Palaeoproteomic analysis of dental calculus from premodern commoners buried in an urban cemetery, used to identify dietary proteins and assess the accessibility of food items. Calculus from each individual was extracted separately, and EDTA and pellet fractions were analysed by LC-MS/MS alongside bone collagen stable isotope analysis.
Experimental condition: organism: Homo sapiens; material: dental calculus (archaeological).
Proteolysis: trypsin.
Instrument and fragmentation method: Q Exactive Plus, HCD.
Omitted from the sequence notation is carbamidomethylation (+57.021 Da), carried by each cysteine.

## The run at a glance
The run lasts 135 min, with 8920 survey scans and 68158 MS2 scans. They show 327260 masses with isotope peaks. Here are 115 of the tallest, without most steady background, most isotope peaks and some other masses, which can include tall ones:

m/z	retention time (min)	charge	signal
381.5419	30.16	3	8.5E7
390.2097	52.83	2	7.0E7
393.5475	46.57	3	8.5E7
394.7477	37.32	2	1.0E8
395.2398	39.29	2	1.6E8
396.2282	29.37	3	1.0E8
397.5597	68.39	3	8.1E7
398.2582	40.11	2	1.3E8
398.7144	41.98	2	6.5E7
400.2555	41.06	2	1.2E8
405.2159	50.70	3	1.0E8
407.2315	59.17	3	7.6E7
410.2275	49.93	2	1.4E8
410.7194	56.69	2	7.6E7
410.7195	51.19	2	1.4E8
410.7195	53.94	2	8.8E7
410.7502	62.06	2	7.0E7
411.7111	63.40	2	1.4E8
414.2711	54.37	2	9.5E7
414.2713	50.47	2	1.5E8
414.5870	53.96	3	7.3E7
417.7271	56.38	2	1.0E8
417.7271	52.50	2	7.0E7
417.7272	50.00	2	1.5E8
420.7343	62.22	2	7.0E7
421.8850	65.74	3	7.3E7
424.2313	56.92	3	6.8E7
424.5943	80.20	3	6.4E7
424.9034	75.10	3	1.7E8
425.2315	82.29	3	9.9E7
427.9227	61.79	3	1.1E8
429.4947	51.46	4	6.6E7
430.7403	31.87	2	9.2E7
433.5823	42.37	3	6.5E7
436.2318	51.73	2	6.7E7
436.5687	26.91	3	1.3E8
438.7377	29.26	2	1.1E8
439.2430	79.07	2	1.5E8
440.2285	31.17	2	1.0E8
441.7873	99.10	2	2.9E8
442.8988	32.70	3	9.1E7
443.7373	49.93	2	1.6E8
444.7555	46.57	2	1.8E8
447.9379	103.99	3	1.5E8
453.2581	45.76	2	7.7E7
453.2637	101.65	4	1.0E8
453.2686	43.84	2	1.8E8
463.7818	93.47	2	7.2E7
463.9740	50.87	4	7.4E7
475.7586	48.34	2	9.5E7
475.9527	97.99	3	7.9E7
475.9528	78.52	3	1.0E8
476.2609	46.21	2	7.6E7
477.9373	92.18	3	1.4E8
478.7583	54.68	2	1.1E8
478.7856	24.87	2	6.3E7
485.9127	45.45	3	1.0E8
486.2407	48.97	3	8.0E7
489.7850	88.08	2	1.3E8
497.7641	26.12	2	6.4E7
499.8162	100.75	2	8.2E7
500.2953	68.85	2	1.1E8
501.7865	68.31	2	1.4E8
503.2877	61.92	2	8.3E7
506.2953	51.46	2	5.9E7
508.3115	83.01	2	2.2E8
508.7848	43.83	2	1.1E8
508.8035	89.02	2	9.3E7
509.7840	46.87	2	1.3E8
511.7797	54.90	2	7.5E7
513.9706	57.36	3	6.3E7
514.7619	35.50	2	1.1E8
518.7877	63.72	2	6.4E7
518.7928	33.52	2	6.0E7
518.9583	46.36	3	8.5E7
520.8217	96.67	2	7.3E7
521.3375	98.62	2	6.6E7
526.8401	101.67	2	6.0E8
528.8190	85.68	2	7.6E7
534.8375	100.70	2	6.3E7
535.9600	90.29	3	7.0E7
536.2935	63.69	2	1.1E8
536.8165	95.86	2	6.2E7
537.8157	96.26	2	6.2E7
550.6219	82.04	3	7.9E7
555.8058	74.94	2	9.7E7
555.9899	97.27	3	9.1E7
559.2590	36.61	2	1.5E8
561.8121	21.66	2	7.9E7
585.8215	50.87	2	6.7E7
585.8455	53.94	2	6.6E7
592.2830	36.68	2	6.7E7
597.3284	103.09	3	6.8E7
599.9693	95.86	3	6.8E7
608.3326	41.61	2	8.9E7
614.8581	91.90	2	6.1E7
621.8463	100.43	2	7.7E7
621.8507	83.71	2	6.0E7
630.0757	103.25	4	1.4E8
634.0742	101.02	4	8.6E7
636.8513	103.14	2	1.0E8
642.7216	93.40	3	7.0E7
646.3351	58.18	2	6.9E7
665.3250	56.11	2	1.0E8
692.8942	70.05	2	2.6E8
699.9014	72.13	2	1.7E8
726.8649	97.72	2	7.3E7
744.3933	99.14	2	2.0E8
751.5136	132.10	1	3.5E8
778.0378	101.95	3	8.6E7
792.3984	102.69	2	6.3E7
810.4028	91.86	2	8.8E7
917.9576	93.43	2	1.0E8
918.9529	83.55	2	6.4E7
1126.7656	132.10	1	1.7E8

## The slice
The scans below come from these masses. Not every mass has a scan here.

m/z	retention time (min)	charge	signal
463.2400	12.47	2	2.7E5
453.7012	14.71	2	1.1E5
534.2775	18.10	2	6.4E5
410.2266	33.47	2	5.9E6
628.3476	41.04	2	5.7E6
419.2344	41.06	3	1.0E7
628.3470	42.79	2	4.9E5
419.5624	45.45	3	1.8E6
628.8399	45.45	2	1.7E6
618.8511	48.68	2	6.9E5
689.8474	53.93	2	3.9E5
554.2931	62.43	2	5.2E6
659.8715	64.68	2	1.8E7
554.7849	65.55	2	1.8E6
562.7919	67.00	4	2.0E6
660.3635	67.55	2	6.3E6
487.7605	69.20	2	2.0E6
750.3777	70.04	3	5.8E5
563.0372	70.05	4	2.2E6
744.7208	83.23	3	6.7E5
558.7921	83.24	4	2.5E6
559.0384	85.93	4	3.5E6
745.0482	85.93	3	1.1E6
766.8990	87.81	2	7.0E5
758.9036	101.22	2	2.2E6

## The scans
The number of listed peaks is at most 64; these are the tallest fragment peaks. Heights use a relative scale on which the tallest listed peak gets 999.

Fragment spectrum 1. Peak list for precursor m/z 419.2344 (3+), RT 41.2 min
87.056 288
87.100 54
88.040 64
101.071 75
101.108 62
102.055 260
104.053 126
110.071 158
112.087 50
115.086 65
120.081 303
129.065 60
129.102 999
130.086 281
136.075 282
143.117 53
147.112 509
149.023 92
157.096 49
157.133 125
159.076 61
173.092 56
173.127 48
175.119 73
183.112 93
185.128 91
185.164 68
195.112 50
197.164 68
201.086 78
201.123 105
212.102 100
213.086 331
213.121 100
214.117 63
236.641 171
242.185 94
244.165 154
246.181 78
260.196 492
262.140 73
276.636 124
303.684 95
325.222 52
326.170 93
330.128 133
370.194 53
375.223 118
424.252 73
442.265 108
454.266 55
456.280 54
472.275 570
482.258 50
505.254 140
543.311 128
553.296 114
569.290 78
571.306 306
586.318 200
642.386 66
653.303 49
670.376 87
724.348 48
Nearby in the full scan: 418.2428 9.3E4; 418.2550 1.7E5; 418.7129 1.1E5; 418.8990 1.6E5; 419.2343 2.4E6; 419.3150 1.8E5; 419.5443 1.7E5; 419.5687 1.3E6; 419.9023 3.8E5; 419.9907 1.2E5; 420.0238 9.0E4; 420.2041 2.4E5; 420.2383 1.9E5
Sequences that fit:
- KIAEEVNPDLK (confidence 0.99)
Assigned peaks:
y1 147.112
y2 260.196
y3 375.223
y4 472.275
y4 2+ 236.641
y5 586.318
b2 242.185
b4 442.265
b5 571.306
b6 670.376
y1-H2O 129.102
y1-NH3 130.086
y4-H2O 454.266
y5-NH3 569.290
b4-H2O 424.252
b4-NH3 2+ 213.121
b5-H2O 553.296
a1 101.108
a5 543.311
int(PDL) 326.170
int(AEE) 330.128
immonium N 87.056
immonium D 88.040
immonium E 102.055

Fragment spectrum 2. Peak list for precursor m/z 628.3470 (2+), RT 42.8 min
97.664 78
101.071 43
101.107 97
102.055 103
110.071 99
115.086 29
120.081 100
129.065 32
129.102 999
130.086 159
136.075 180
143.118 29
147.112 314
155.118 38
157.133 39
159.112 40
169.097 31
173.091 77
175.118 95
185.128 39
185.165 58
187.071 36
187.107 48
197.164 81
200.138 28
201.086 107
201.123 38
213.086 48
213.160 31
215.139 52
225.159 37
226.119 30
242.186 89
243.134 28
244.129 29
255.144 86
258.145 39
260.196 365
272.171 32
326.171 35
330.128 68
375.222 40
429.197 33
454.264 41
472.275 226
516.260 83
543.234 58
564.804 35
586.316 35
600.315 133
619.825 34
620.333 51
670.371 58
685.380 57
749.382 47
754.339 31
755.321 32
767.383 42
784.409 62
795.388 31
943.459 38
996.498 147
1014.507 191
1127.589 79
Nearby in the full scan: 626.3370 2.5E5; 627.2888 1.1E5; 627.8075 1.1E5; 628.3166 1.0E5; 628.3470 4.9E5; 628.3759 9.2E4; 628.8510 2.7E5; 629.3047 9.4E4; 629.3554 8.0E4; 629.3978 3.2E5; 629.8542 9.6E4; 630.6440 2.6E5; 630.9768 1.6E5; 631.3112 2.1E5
The same neutral mass as scan 1, at another charge, but 2 min later. The peaks in common include that scan's b2, b6, y1, y2, y3, y4 and y5.
Sequences that fit:
- KIAEEVNPDLK (confidence 0.99)
Assigned peaks:
y1 147.112
y2 260.196
y3 375.222
y4 472.275
y5 586.316
y6 685.380
y9 1014.507
y10 1127.589
b2 242.186
b6 670.371
b7 784.409
b9 996.498
y1-H2O 129.102
y1-NH3 130.086
y4-H2O 454.264
b2-NH3 225.159
b7-NH3 767.383
a1 101.107
int(PDL) 326.171
int(AEE) 330.128
int(AEEV) 429.197
immonium E 102.055

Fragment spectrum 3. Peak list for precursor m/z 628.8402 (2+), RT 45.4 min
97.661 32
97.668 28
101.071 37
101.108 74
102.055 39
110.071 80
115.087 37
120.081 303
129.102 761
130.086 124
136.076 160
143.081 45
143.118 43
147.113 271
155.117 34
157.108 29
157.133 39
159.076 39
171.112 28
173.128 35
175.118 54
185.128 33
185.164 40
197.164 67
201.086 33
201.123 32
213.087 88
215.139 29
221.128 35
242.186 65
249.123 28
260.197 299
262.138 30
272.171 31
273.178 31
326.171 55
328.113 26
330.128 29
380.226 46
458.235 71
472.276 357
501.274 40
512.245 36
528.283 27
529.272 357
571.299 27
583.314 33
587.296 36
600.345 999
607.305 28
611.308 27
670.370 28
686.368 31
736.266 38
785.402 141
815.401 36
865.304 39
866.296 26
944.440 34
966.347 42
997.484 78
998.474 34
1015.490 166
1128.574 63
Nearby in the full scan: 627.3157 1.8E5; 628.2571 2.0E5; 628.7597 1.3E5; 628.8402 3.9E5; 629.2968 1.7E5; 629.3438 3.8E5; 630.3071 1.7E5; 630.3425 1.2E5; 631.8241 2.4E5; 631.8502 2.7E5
Against scan 1, this peptide measures about 0.98 Da heavier. The peaks in common include that scan's b2, b5, b6, y1, y2 and y4. Shifted by that mass: that scan's y5 to 587.296.
Sequences that fit:
- KIAEEVN[Deamidated]PDLK (confidence 0.99)
Assigned peaks:
y1 147.113
y2 260.197
y4 472.276
y5 587.296
y6 686.368
y7 815.401
y8 944.440
y9 1015.490
y10 1128.574
b2 242.186
b5 571.299
b6 670.370
b7 785.402
b9 997.484
y1-H2O 129.102
y1-NH3 130.086
y9-NH3 998.474
a1 101.108
int(PDL) 326.171
int(N[Deamidated]PD) 328.113
int(AEE) 330.128
immonium E 102.055

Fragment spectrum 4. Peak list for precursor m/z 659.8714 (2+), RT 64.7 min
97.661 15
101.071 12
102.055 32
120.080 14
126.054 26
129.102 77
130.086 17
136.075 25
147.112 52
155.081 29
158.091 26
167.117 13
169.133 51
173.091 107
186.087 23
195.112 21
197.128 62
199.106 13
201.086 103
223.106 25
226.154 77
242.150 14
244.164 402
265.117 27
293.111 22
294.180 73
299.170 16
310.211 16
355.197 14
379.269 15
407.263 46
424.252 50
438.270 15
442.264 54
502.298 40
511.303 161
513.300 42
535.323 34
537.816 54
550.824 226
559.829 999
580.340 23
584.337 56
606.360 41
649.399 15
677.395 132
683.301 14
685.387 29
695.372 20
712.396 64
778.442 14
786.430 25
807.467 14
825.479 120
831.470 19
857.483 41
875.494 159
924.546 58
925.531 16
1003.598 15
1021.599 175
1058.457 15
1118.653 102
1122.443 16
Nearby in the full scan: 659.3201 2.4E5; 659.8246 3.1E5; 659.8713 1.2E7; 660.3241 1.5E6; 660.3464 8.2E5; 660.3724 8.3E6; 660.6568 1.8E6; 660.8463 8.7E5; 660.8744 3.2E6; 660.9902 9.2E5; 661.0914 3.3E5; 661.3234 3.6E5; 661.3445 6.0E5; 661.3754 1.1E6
Sequences that fit:
- AEPPVLQAAPTPK (confidence 0.99)
Assigned peaks:
y1 147.112
y2 244.164
y4 442.264
y5 513.300
y6 584.337
y7 712.396
y8 825.479
y9 924.546
y10 1021.599
y10 2+ 511.303
y11 1118.653
y11 2+ 559.829
b2 201.086
y1-H2O 129.102
y1-NH3 130.086
y2-H2O 226.154
y4-H2O 424.252
y7-NH3 695.372
y8-H2O 807.467
y10-H2O 1003.598
y10-H2O 2+ 502.298
y11-H2O 2+ 550.824
a2 173.091
int(PP-CO) 167.117
int(PV-CO) 169.133
int(PP) 195.112
int(PV) 197.128
int(PT) 199.106
int(LQ) 242.150
int(PPV) 294.180
int(PVL) 310.211
int(PPVL) 407.263
int(PVLQ) 438.270
int(PPVLQ) 535.323
int(PVLQAA) 580.340
int(PPVLQA) 606.360
immonium Q 101.071
immonium E 102.055

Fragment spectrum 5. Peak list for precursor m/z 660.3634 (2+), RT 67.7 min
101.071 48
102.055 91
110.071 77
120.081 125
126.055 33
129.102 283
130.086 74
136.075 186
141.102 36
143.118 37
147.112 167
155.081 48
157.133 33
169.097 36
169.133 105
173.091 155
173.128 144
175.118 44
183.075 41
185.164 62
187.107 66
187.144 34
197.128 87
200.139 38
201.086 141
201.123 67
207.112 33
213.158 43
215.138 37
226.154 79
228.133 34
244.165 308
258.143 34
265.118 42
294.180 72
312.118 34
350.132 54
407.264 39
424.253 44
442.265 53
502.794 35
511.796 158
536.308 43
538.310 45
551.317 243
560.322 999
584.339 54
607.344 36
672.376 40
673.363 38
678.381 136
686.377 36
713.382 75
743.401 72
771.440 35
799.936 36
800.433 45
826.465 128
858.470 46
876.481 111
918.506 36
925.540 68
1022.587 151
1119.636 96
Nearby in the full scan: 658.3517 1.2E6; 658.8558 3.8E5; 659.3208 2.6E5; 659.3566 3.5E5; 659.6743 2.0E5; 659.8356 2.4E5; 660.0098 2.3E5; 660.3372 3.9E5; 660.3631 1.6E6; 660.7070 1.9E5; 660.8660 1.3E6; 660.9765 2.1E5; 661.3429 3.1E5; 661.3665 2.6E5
Against scan 4, the neutral mass is about 0.98 Da heavier. Recurring here: scan 4's b2, y1, y2, y4 and y6. Shifted by that mass, divided by the ion's charge: scan 4's y7 to 713.382, y8 to 826.465, y9 to 925.540, y10 to 1022.587, y10 2+ to 511.796.
Sequences that fit:
- AEPPVLQ[Deamidated]AAPTPK (confidence 0.99)
Assigned peaks:
y1 147.112
y2 244.165
y4 442.265
y6 584.339
y7 713.382
y8 826.465
y9 925.540
y10 1022.587
y10 2+ 511.796
y11 1119.636
y11 2+ 560.322
b2 201.086
b6 607.344
y1-H2O 129.102
y1-NH3 130.086
y2-H2O 226.154
y4-H2O 424.253
y10-H2O 2+ 502.794
y11-H2O 2+ 551.317
b2-H2O 183.075
a2 173.091
int(AP-CO) 141.102
int(AP) 169.097
int(PV-CO) 169.133
int(VL-CO) 185.164
int(PV) 197.128
int(VL) 213.158
int(PPV) 294.180
int(PPVL) 407.264
int(PPVLQ[Deamidated]) 536.308
immonium E 102.055

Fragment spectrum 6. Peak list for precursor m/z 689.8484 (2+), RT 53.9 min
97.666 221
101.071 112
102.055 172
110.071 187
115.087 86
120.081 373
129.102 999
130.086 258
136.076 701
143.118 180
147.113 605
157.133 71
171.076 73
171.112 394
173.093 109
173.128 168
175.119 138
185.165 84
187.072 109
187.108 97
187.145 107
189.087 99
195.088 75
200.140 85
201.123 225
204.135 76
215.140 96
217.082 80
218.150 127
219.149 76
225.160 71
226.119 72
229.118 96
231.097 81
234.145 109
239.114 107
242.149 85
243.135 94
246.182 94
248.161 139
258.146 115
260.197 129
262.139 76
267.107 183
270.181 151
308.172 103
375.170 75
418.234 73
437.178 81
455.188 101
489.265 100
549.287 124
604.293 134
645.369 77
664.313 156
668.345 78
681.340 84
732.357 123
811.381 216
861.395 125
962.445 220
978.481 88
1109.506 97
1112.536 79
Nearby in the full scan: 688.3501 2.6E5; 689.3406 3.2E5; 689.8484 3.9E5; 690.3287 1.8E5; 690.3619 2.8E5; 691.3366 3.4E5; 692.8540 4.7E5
Sequences that fit:
- VAVFTQ[Deamidated]GAN[Deamidated]AEAAK (confidence 0.99)
Assigned peaks:
y1 147.113
y2 218.150
y4 418.234
y5 489.265
y6 604.293
y8 732.357
y9 861.395
y10 962.445
y11 1109.506
b2 171.112
b3 270.181
y1-H2O 129.102
y1-NH3 130.086
y2-H2O 200.140
y2-NH3 201.123
a2 143.118
precursor-NH3 2+ 681.340
immonium E 102.055
immonium F 120.081

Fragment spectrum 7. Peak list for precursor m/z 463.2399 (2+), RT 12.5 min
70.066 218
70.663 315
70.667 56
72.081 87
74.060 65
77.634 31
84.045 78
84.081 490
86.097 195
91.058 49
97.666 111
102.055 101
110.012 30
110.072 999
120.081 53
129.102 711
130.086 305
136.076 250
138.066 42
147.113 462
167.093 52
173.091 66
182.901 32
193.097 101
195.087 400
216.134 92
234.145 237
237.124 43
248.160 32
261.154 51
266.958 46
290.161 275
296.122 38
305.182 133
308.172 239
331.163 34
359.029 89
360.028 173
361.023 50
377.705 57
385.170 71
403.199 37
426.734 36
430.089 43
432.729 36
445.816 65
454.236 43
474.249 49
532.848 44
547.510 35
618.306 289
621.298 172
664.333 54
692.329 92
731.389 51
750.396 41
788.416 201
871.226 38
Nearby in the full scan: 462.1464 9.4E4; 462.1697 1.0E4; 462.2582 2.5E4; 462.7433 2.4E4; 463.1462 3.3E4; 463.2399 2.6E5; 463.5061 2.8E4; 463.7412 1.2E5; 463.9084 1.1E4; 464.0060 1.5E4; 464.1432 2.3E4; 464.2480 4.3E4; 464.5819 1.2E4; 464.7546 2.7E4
Sequences that fit:
- HGLPSEASK (confidence 0.99)
Assigned peaks:
y1 147.113
y2 234.145
y3 305.182
y6 618.306
y7 731.389
y8 788.416
b2 195.087
b3 308.172
b6 621.298
b7 692.329
y1-H2O 129.102
y1-NH3 130.086
y2-H2O 216.134
b3-H2O 290.161
b5-H2O 474.249
a2 167.093
precursor-H2O 2+ 454.236
int(PSEA) 385.170
immonium P 70.066
immonium E-H2O 84.045
immonium K-NH3 84.081
immonium L/I 86.097
immonium E 102.055
immonium H 110.072

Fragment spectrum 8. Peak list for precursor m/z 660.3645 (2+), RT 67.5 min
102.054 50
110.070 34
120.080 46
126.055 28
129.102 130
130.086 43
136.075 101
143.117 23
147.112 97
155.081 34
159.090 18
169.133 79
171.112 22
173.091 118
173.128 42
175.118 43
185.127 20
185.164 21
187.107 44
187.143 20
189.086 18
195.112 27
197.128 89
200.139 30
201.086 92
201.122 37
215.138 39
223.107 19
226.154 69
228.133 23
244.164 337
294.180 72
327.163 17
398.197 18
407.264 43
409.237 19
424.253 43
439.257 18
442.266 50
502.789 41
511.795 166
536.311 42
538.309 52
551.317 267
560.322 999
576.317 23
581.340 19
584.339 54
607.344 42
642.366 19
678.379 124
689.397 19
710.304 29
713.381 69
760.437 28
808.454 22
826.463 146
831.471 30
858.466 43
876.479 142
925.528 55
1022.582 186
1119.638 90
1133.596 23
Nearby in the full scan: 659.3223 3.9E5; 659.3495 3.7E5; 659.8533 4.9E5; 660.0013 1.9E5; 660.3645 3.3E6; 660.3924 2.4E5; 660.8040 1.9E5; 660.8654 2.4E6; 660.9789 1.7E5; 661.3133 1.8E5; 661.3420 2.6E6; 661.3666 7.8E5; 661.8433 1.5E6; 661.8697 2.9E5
Same precursor as scan 5 and at about the same time. Shared peaks include scan 5's y6, y7, y8, y9, y10, y10 2+, y11 and y11 2+.
Sequences that fit:
- AEPPVLQ[Deamidated]AAPTPK (confidence 0.99)
Assigned peaks:
y1 147.112
y2 244.164
y4 442.266
y6 584.339
y7 713.381
y8 826.463
y9 925.528
y10 1022.582
y10 2+ 511.795
y11 1119.638
y11 2+ 560.322
b2 201.086
b6 607.344
y1-H2O 129.102
y1-NH3 130.086
y2-H2O 226.154
y4-H2O 424.253
y8-H2O 808.454
y10-H2O 2+ 502.789
y11-H2O 2+ 551.317
a2 173.091
int(PV-CO) 169.133
int(PP) 195.112
int(PV) 197.128
int(PPV) 294.180
int(PPVL) 407.264
int(PVLQ[Deamidated]) 439.257
immonium E 102.054

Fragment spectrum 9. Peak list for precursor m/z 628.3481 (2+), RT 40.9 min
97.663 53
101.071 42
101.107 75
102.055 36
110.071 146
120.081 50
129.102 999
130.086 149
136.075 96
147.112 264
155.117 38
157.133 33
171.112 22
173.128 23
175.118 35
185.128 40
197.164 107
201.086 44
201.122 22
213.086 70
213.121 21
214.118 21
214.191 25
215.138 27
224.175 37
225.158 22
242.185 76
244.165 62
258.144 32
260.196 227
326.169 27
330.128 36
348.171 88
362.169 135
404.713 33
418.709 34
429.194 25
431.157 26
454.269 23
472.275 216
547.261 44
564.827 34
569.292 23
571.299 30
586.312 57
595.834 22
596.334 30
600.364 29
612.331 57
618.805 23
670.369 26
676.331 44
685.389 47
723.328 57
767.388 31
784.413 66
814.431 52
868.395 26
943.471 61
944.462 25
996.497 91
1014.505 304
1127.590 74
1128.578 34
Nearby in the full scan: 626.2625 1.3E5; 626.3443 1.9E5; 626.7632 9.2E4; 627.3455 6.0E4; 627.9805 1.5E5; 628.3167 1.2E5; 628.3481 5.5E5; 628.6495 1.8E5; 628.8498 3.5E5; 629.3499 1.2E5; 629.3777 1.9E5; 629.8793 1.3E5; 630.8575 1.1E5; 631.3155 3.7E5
The same neutral mass as scan 1, in a different charge state and at about the same time. The peaks in common include that scan's b2, b6, y1, y2, y4 and y5.
Sequences that fit:
- KIAEEVNPDLK (confidence 0.99)
Assigned peaks:
y1 147.112
y2 260.196
y4 472.275
y5 586.312
y6 685.389
y7 814.431
y8 943.471
y9 1014.505
y10 1127.590
b2 242.185
b6 670.369
b7 784.413
b9 996.497
y1-H2O 129.102
y1-NH3 130.086
y4-H2O 454.269
y5-NH3 569.292
b2-H2O 224.175
b2-NH3 225.158
b7-NH3 767.388
a1 101.107
a2 214.191
int(IA-CO) 157.133
int(IA) 185.128
int(AE) 201.086
int(PD) 213.086
int(VN) 214.118
int(PDL) 326.169
int(AEE) 330.128
int(AEEV) 429.194
immonium E 102.055

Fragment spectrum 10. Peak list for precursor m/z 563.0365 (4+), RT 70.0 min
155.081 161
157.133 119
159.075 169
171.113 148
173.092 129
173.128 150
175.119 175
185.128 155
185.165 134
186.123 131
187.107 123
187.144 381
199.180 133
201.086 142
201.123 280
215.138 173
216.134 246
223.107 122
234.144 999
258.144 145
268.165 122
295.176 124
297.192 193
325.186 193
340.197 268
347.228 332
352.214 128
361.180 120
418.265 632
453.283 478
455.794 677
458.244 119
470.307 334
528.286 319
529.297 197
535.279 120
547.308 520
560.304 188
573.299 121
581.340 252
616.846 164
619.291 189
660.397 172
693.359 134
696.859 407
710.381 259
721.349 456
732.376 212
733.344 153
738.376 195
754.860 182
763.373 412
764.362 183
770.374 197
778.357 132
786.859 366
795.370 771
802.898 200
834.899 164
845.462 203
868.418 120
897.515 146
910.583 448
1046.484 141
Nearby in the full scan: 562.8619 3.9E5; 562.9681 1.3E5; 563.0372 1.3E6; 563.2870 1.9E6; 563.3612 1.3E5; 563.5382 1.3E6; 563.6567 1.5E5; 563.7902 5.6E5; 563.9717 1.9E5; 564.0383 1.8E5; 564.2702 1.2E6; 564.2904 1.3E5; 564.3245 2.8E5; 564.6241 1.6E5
Sequences that fit:
- KGPGLQQ[Deamidated]M[Oxidation]CLRTSDIEALSK (confidence 0.98)
Assigned peaks:
y2 234.144
y3 347.228
y4 418.265
y5 547.308
y6 660.397
y10 2+ 560.304
y11 2+ 616.846
y12 2+ 696.859
y13 2+ 770.374
y14 2+ 834.899
b2 186.123
b4 340.197
b5 453.283
b6 581.340
b7 710.381
b14 2+ 795.370
y2-H2O 216.134
y4-NH3 2+ 201.123
y5-H2O 529.297
y13-CH4SO 2+ 738.376
y14-CH4SO 2+ 802.898
b7-NH3 693.359
b14-NH3 2+ 786.859
int(GP) 155.081
int(AL-CO) 157.133
int(GL) 171.113
int(EA-CO) 173.092
int(AL) 185.128
int(EA) 201.086
int(PGL) 268.165
int(GPGL) 325.186

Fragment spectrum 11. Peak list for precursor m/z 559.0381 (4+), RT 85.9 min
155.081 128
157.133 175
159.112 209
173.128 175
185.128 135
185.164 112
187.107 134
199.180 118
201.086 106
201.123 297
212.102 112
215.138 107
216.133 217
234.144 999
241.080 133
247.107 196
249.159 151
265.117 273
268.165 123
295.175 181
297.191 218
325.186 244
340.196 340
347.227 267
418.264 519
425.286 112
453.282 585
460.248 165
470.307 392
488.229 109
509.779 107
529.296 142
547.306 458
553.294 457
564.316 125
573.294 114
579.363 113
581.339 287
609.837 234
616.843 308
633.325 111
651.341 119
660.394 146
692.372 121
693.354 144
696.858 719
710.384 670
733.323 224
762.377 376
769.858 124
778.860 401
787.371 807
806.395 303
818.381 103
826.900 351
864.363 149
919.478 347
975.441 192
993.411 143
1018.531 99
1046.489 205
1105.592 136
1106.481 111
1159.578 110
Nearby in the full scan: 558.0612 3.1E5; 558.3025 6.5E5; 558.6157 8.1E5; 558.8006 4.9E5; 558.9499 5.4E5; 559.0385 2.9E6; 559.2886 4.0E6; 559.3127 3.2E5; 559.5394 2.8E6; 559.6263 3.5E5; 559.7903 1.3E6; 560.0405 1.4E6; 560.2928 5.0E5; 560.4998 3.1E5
Against scan 10, the neutral mass is about 15.99 Da lighter. The peaks in common include scan 10's b7, y2, y3, y4, y5, y6, y11 2+ and y12 2+. Shifted by that mass, divided by the ion's charge: scan 10's b14 2+ to 787.371, y13 2+ to 762.377, y14 2+ to 826.900.
Sequences that fit:
- KGPGLQQ[Deamidated]MCLRTSDIEALSK (confidence 0.98)
Assigned peaks:
y2 234.144
y3 347.227
y4 418.264
y5 547.306
y6 660.394
y11 2+ 616.843
y12 2+ 696.858
y13 2+ 762.377
y14 2+ 826.900
b4 340.196
b5 453.282
b6 581.339
b7 710.384
b14 2+ 787.371
y2-H2O 216.133
y4-NH3 2+ 201.123
y5-H2O 529.296
y14-NH3 2+ 818.381
b6-NH3 564.316
b7-H2O 692.372
b7-NH3 693.354
b14-NH3 2+ 778.860
a5 425.286
int(GP) 155.081
int(AL-CO) 157.133
int(AL) 185.128
int(EA) 201.086
int(GPG) 212.102
int(PGL) 268.165
int(GPGL) 325.186

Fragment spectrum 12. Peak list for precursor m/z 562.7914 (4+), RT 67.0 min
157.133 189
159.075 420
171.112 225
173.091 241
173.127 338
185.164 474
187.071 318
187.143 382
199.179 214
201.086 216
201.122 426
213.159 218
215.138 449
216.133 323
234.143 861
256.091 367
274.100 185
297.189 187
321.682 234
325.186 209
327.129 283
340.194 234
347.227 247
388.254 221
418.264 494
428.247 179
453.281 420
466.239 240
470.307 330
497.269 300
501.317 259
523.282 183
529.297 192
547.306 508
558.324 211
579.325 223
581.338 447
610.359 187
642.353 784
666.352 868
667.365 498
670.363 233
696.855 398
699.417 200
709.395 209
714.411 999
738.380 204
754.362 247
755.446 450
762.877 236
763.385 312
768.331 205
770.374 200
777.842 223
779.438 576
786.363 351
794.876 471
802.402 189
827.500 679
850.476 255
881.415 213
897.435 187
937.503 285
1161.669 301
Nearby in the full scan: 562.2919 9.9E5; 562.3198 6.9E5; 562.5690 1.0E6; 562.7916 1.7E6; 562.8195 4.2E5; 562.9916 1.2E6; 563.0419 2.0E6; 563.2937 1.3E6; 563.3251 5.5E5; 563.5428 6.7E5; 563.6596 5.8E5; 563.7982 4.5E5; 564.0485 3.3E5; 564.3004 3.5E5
Against scan 10, this peptide measures about 0.98 Da lighter. Shared peaks include that scan's b5, b6, y2, y3, y4, y5, y12 2+ and y13 2+. Shifted by that mass, divided by the ion's charge: that scan's b7 to 709.395, b14 2+ to 794.876.
Sequences that fit:
- KGPGLQQM[Oxidation]CLRTSDIEALSK (confidence 0.99)
Assigned peaks:
y2 234.143
y3 347.227
y4 418.264
y5 547.306
y12 2+ 696.855
y13 2+ 770.374
b4 340.194
b5 453.281
b6 581.338
b7 709.395
b14 2+ 794.876
y2-H2O 216.133
y4-NH3 2+ 201.122
y5-H2O 529.297
y13-CH4SO 2+ 738.380
b14-NH3 2+ 786.363
int(GPGL) 325.186

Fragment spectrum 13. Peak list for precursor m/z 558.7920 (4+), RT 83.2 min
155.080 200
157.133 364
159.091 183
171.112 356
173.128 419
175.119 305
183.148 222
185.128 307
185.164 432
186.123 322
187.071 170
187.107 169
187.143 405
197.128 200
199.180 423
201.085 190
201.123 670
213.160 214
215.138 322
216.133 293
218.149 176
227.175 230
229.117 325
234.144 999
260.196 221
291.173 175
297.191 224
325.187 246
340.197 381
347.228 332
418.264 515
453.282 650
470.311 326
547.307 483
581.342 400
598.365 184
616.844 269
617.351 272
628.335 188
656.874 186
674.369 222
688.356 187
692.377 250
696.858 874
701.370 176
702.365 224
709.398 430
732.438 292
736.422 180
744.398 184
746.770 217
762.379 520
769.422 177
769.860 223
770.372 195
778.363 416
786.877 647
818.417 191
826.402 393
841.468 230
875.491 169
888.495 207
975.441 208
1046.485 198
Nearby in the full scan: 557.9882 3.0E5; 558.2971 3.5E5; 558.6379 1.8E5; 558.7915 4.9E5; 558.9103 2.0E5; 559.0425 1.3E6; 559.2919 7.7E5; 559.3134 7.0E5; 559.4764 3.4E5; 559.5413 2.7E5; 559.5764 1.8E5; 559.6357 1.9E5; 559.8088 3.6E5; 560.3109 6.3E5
Against scan 11, the neutral mass is about 0.98 Da lighter. Recurring here: scan 11's b6, y2, y3, y4, y5, y11 2+, y12 2+ and y13 2+. Moved by the same mass, divided by the ion's charge: that scan's b7 to 709.398, b14 2+ to 786.877, y14 2+ to 826.402.
Sequences that fit:
- KGPGLQQMCLRTSDIEALSK (confidence 0.99)
Assigned peaks:
y2 234.144
y3 347.228
y4 418.264
y5 547.307
y11 2+ 616.844
y12 2+ 696.858
y13 2+ 762.379
y14 2+ 826.402
b2 186.123
b4 340.197
b5 453.282
b6 581.342
b6 2+ 291.173
b7 709.398
b14 2+ 786.877
y2-H2O 216.133
y4-NH3 2+ 201.123
b14-NH3 2+ 778.363
int(GP) 155.080
int(AL-CO) 157.133
int(GL) 171.112
int(AL) 185.128
int(EA) 201.085
int(DI) 229.117
int(GPGL) 325.187
y11 2+ isotope 617.351

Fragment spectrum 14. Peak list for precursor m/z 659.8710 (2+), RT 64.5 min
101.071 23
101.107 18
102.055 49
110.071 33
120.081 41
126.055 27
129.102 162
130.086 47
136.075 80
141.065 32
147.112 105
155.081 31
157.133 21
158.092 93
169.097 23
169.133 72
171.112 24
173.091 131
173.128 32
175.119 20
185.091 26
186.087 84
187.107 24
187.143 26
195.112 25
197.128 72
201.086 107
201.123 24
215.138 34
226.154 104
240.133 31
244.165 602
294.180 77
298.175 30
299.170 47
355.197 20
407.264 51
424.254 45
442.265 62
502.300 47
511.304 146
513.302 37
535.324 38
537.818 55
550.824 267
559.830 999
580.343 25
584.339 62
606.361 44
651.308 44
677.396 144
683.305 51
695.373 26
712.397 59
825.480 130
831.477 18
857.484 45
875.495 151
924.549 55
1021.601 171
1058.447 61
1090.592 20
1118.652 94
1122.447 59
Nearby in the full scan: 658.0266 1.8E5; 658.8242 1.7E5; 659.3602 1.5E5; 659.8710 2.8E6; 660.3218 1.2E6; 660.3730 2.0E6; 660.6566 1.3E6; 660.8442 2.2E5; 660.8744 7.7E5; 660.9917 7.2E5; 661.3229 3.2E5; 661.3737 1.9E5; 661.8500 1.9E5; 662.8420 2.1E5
The same precursor as scan 4 and at about the same time. Shared peaks include that scan's y6, y7, y8, y9, y10, y10 2+, y11 and y11 2+.
Sequences that fit:
- AEPPVLQAAPTPK (confidence 0.99)
Assigned peaks:
y1 147.112
y2 244.165
y4 442.265
y5 513.302
y6 584.339
y7 712.397
y8 825.480
y9 924.549
y10 1021.601
y10 2+ 511.304
y11 1118.652
y11 2+ 559.830
b2 201.086
y1-H2O 129.102
y1-NH3 130.086
y2-H2O 226.154
y4-H2O 424.254
y7-NH3 695.373
y10-H2O 2+ 502.300
y11-H2O 2+ 550.824
a2 173.091
int(AP) 169.097
int(PV-CO) 169.133
int(PP) 195.112
int(PV) 197.128
int(AAP) 240.133
int(PPV) 294.180
int(PPVL) 407.264
int(PPVLQ) 535.324
int(PVLQAA) 580.343
int(PPVLQA) 606.361
immonium Q 101.071
immonium K 101.107
immonium E 102.055

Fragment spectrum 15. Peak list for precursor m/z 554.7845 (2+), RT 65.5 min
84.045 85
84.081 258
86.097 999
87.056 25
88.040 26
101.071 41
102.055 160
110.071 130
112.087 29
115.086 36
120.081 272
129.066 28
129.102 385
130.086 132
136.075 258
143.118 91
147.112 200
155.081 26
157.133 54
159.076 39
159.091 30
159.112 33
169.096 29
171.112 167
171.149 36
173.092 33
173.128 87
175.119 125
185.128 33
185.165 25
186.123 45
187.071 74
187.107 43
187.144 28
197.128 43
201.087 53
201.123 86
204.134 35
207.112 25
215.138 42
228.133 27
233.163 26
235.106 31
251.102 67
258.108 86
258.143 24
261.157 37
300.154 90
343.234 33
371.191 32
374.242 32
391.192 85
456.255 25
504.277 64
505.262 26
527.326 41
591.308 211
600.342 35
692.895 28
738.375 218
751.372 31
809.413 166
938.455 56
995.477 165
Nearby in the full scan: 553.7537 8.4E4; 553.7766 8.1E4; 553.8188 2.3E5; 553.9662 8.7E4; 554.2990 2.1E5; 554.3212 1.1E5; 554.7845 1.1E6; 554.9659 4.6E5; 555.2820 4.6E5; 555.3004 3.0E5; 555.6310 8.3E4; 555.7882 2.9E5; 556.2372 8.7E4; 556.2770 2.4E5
Sequences that fit:
- LGEAFSISQ[Deamidated]R (confidence 0.98)
Assigned peaks:
y1 175.119
y3 391.192
y4 504.277
y5 591.308
y6 738.375
y7 809.413
y8 938.455
y9 995.477
b2 171.112
b3 300.154
b4 371.191
a2 143.118
int(GE-CO) 159.076
int(EA-CO) 173.092
int(SI-CO) 173.128
int(GE) 187.071
int(EA) 201.087
int(SI) 201.123
int(FS-CO) 207.112
int(FS) 235.106
int(GEA) 258.108
immonium E-H2O 84.045
immonium L/I 86.097
immonium E 102.055
immonium R-NH3 112.087
immonium F 120.081

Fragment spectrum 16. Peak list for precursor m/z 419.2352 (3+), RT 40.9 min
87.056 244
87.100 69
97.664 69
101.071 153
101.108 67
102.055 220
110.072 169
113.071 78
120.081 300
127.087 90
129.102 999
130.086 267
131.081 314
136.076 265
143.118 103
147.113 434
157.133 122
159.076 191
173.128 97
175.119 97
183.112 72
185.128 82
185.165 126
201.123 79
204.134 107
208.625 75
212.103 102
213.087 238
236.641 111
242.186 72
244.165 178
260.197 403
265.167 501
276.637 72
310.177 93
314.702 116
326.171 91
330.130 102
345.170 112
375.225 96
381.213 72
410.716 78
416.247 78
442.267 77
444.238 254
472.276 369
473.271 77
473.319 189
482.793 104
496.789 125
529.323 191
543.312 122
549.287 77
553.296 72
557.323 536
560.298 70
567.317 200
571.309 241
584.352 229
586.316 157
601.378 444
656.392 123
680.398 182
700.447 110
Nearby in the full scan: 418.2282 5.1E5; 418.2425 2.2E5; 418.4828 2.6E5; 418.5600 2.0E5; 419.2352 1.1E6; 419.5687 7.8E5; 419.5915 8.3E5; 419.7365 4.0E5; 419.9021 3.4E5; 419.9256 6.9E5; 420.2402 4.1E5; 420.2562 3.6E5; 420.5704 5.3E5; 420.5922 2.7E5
The same neutral mass as scan 9, in a different charge state and at about the same time. The peaks in common include that scan's b2, y1, y2, y4 and y5.
Sequences that fit:
- KIAEEVNPDLK (confidence 0.99)
Assigned peaks:
y1 147.113
y2 260.197
y3 375.225
y4 472.276
y4 2+ 236.641
y5 586.316
b2 242.186
b4 442.267
b5 571.309
y1-H2O 129.102
y1-NH3 130.086
b5-H2O 553.296
a1 101.108
a5 543.312
int(PDL) 326.171
int(AEE) 330.130
immonium N 87.056
immonium E 102.055

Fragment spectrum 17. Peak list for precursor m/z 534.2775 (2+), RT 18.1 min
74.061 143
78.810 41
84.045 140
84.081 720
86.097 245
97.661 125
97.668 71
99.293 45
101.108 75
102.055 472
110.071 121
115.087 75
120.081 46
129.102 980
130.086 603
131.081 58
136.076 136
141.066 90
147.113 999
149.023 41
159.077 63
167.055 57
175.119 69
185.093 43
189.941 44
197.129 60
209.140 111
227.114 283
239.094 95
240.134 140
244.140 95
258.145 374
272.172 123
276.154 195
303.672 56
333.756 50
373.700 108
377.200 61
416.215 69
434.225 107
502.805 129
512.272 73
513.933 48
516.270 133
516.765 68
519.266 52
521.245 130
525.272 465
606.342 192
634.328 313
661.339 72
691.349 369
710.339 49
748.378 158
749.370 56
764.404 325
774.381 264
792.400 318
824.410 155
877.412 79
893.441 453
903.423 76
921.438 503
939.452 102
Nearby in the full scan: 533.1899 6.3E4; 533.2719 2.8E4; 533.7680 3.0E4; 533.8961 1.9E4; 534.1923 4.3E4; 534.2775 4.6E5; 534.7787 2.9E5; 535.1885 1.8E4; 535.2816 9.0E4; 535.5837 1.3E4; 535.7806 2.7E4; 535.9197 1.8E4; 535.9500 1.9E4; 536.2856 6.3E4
Sequences that fit:
- SRYGGLGTQ[Deamidated]K (confidence 0.99)
Assigned peaks:
y1 147.113
y2 276.154
y3 377.200
y4 434.225
y8 824.410
b2 244.140
b5 521.245
b6 634.328
b7 691.349
b8 792.400
b9 921.438
y1-H2O 129.102
y1-NH3 130.086
y2-H2O 258.145
y4-H2O 416.215
b2-NH3 227.114
b8-H2O 774.381
b9-H2O 903.423
a8 764.404
a9 893.441
precursor-H2O 2+ 525.272
int(GT-CO) 131.081
int(GT-H2O) 141.066
int(GT) 159.077
immonium T 74.061
immonium K-NH3 84.081
immonium L/I 86.097
immonium K 101.108
immonium Y 136.076

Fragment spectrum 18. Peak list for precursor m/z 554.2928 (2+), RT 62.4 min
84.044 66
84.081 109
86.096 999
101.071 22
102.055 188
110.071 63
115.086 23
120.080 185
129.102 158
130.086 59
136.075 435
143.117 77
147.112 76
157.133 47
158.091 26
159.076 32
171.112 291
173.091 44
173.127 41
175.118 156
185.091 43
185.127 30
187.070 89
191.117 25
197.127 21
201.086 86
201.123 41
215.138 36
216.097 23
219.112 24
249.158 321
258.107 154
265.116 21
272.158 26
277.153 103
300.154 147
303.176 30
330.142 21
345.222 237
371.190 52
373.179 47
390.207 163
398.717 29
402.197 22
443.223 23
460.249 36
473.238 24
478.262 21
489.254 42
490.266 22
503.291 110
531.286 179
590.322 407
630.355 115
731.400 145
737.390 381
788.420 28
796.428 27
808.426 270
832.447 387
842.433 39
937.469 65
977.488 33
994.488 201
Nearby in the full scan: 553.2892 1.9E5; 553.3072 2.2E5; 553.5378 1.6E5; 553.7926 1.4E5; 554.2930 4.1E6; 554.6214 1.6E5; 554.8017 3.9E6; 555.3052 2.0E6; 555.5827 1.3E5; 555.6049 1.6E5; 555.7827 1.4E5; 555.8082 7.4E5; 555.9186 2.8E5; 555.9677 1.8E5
Compared with scan 15, this peptide measures about 0.98 Da lighter. Recurring here: that scan's b2, b3, b4 and y1. Moved by the same mass: scan 15's y3 to 390.207, y4 to 503.291, y5 to 590.322, y6 to 737.390, y7 to 808.426.
Sequences that fit:
- LGEAFSISQR (confidence 0.99)
Assigned peaks:
y1 175.118
y2 303.176
y3 390.207
y4 503.291
y5 590.322
y6 737.390
y7 808.426
y8 937.469
y9 994.488
b2 171.112
b3 300.154
b4 371.190
y1-NH3 158.091
y3-NH3 373.179
a2 143.117
a3 272.158
int(GE-CO) 159.076
int(EA-CO) 173.091
int(SI-CO) 173.127
int(GE) 187.070
int(AF-CO) 191.117
int(EA) 201.086
int(SI) 201.123
int(SQ) 216.097
int(AF) 219.112
int(GEA) 258.107
immonium E-H2O 84.044
immonium L/I 86.096
immonium Q 101.071
immonium E 102.055
immonium F 120.080

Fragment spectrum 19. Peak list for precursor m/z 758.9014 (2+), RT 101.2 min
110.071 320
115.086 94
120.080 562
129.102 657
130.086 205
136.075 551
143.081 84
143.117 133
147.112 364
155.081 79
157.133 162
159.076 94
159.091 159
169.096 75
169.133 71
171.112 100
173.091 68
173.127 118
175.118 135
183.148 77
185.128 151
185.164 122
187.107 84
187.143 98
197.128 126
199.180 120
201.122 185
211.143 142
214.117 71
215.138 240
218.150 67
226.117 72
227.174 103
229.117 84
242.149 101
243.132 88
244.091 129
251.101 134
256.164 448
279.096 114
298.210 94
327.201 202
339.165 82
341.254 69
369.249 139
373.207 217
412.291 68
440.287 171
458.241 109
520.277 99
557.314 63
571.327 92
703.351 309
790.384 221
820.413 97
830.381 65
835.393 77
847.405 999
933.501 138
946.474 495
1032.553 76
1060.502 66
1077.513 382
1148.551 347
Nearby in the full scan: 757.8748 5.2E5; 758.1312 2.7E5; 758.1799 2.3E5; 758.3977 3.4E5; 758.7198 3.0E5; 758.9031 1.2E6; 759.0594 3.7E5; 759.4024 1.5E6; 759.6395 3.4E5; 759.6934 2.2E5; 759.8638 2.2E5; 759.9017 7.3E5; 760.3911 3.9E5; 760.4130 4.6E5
Sequences that fit:
- AALLAMVGSPALCSR (confidence 0.99)
Assigned peaks:
y1 175.118
y6 703.351
y7 790.384
y8 847.405
y9 946.474
y10 1077.513
y11 1148.551
b2 143.081
b3 256.164
b4 369.249
b5 440.287
b6 571.327
y8-NH3 830.381
a2 115.086
a4 341.254
a5 412.291
int(ALL) 298.210

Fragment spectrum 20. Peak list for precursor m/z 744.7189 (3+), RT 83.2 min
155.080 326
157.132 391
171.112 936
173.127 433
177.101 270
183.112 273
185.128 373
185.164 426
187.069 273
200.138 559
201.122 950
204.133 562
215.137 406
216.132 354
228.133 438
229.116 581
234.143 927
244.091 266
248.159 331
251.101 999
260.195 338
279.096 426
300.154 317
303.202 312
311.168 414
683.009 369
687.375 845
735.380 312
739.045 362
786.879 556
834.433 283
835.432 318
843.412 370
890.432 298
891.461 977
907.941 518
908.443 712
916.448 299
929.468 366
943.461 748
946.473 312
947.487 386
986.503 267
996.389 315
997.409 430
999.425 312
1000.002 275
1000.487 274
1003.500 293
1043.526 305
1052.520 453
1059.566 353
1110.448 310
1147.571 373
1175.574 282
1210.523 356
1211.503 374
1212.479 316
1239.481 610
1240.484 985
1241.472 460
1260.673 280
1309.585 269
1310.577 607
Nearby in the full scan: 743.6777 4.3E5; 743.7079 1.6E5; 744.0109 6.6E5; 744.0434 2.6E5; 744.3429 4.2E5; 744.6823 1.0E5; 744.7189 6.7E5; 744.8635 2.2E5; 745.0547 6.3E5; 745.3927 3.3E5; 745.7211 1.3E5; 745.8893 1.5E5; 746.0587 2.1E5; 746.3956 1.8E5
Sequences that fit:
- KGPGLQQMCLRTSDIEALSK (confidence 0.90)
Assigned peaks:
y2 234.143
y15 2+ 890.432
y18 3+ 683.009
y19 2+ 1052.520
b14 2+ 786.879
b15 2+ 843.412
b16 2+ 907.941
b17 2+ 943.461
b18 2+ 1000.002
b19 2+ 1043.526
y2-H2O 216.132
y4-NH3 2+ 201.122
y9-NH3 946.473
precursor-NH3 3+ 739.045
b16 2+ isotope 908.443

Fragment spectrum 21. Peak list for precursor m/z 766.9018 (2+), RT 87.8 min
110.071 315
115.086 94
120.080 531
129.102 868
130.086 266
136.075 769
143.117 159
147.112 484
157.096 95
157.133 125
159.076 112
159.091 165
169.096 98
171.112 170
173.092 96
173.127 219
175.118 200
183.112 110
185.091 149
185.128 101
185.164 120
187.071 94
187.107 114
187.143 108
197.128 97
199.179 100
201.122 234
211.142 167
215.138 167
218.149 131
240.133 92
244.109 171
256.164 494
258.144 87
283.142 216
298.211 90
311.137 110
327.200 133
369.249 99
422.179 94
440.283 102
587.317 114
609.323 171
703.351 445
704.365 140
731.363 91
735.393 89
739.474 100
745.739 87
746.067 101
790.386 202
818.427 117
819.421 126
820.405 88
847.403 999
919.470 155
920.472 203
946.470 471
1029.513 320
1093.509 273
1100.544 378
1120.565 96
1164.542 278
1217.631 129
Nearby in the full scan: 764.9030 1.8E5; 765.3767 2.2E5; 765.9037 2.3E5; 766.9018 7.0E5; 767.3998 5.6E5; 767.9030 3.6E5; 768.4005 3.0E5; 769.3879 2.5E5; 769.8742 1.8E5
Against scan 19, the neutral mass is about 16.00 Da heavier. Shared peaks include scan 19's b3, b4, b5, y1, y6, y7, y8 and y9. Shifted by that mass: that scan's b6 to 587.317, y10 to 1093.509, y11 to 1164.542.
Sequences that fit:
- AALLAM[Oxidation]VGSPALCSR (confidence 0.99)
Assigned peaks:
y1 175.118
y3 422.179
y6 703.351
y7 790.386
y8 847.403
y9 946.470
y10 1093.509
y11 1164.542
b3 256.164
b4 369.249
b5 440.283
b6 587.317
y10-CH4SO 1029.513
y11-CH4SO 1100.544
a2 115.086
int(ALL) 298.211

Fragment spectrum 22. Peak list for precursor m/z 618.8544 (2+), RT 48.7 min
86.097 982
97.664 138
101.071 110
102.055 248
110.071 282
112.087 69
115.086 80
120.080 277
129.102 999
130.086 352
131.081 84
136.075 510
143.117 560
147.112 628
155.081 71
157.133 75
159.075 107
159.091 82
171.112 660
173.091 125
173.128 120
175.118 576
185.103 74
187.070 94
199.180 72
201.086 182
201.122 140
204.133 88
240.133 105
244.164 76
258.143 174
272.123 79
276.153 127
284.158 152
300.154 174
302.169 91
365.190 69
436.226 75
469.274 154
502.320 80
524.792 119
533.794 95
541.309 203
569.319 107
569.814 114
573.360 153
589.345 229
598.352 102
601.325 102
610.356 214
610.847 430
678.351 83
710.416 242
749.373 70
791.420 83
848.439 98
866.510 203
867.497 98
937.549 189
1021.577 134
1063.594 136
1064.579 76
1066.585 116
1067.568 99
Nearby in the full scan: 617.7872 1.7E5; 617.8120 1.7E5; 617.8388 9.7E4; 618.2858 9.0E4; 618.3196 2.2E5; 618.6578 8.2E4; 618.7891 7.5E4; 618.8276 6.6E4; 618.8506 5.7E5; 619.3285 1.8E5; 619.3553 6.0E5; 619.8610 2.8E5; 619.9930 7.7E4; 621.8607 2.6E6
Sequences that fit:
- VAEAGVHALIEK (confidence 0.90)
Assigned peaks:
y1 147.112
y2 276.153
y4 502.320
y5 573.360
y6 710.416
y8 866.510
y9 937.549
y9 2+ 469.274
y10 1066.585
y10 2+ 533.794
y11 2+ 569.319
b2 171.112
b3 300.154
y1-H2O 129.102
y1-NH3 130.086
y2-H2O 258.143
y10-H2O 2+ 524.792
a2 143.117
int(AE-CO) 173.091
int(AE) 201.086
int(AEA) 272.123
int(AGVH) 365.190
immonium L/I 86.097
immonium E 102.055
immonium H 110.071

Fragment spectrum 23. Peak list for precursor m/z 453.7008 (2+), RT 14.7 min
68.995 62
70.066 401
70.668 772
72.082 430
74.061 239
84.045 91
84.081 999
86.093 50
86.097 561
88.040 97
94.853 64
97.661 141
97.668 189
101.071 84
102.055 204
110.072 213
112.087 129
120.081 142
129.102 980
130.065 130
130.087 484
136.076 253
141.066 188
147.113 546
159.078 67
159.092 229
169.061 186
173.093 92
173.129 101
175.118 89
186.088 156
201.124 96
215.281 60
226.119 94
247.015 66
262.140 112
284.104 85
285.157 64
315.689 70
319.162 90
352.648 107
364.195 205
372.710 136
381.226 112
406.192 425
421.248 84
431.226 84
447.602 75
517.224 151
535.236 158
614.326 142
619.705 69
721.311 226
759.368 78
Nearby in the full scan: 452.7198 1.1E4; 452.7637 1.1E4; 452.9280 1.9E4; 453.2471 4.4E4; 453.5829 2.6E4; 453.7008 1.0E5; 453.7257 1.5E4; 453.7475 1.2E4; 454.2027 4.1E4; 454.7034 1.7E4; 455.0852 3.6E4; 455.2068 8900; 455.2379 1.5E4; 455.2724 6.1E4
Sequences that fit:
- ANWESGDK (confidence 0.98)
Assigned peaks:
y1 147.113
y2 262.140
y3 319.162
y4 406.192
y5 535.236
y6 721.311
b2 186.088
y1-H2O 129.102
y1-NH3 130.087
y5-H2O 517.224
y6-NH3 2+ 352.648
b2-NH3 169.061
immonium E-H2O 84.045
immonium K-NH3 84.081
immonium D 88.040
immonium E 102.055
immonium W 159.092

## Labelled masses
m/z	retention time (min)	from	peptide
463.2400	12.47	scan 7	HGLPSEASK
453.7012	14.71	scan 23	ANWESGDK
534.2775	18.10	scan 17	SRYGGLGTQ[Deamidated]K
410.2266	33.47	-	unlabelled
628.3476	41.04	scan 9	KIAEEVNPDLK
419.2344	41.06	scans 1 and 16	KIAEEVNPDLK
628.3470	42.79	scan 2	KIAEEVNPDLK
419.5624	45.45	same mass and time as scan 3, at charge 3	KIAEEVN[Deamidated]PDLK
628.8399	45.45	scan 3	KIAEEVN[Deamidated]PDLK
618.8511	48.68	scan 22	VAEAGVHALIEK
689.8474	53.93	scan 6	VAVFTQ[Deamidated]GAN[Deamidated]AEAAK
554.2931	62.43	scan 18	LGEAFSISQR
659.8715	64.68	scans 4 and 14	AEPPVLQAAPTPK
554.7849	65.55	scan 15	LGEAFSISQ[Deamidated]R
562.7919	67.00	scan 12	KGPGLQQM[Oxidation]CLRTSDIEALSK
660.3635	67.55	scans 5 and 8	AEPPVLQ[Deamidated]AAPTPK
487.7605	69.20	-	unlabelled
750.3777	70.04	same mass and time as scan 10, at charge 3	KGPGLQQ[Deamidated]M[Oxidation]CLRTSDIEALSK
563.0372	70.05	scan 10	KGPGLQQ[Deamidated]M[Oxidation]CLRTSDIEALSK
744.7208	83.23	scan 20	KGPGLQQMCLRTSDIEALSK
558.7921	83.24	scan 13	KGPGLQQMCLRTSDIEALSK
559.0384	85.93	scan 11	KGPGLQQ[Deamidated]MCLRTSDIEALSK
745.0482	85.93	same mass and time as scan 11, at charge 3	KGPGLQQ[Deamidated]MCLRTSDIEALSK
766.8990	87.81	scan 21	AALLAM[Oxidation]VGSPALCSR
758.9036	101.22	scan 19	AALLAMVGSPALCSR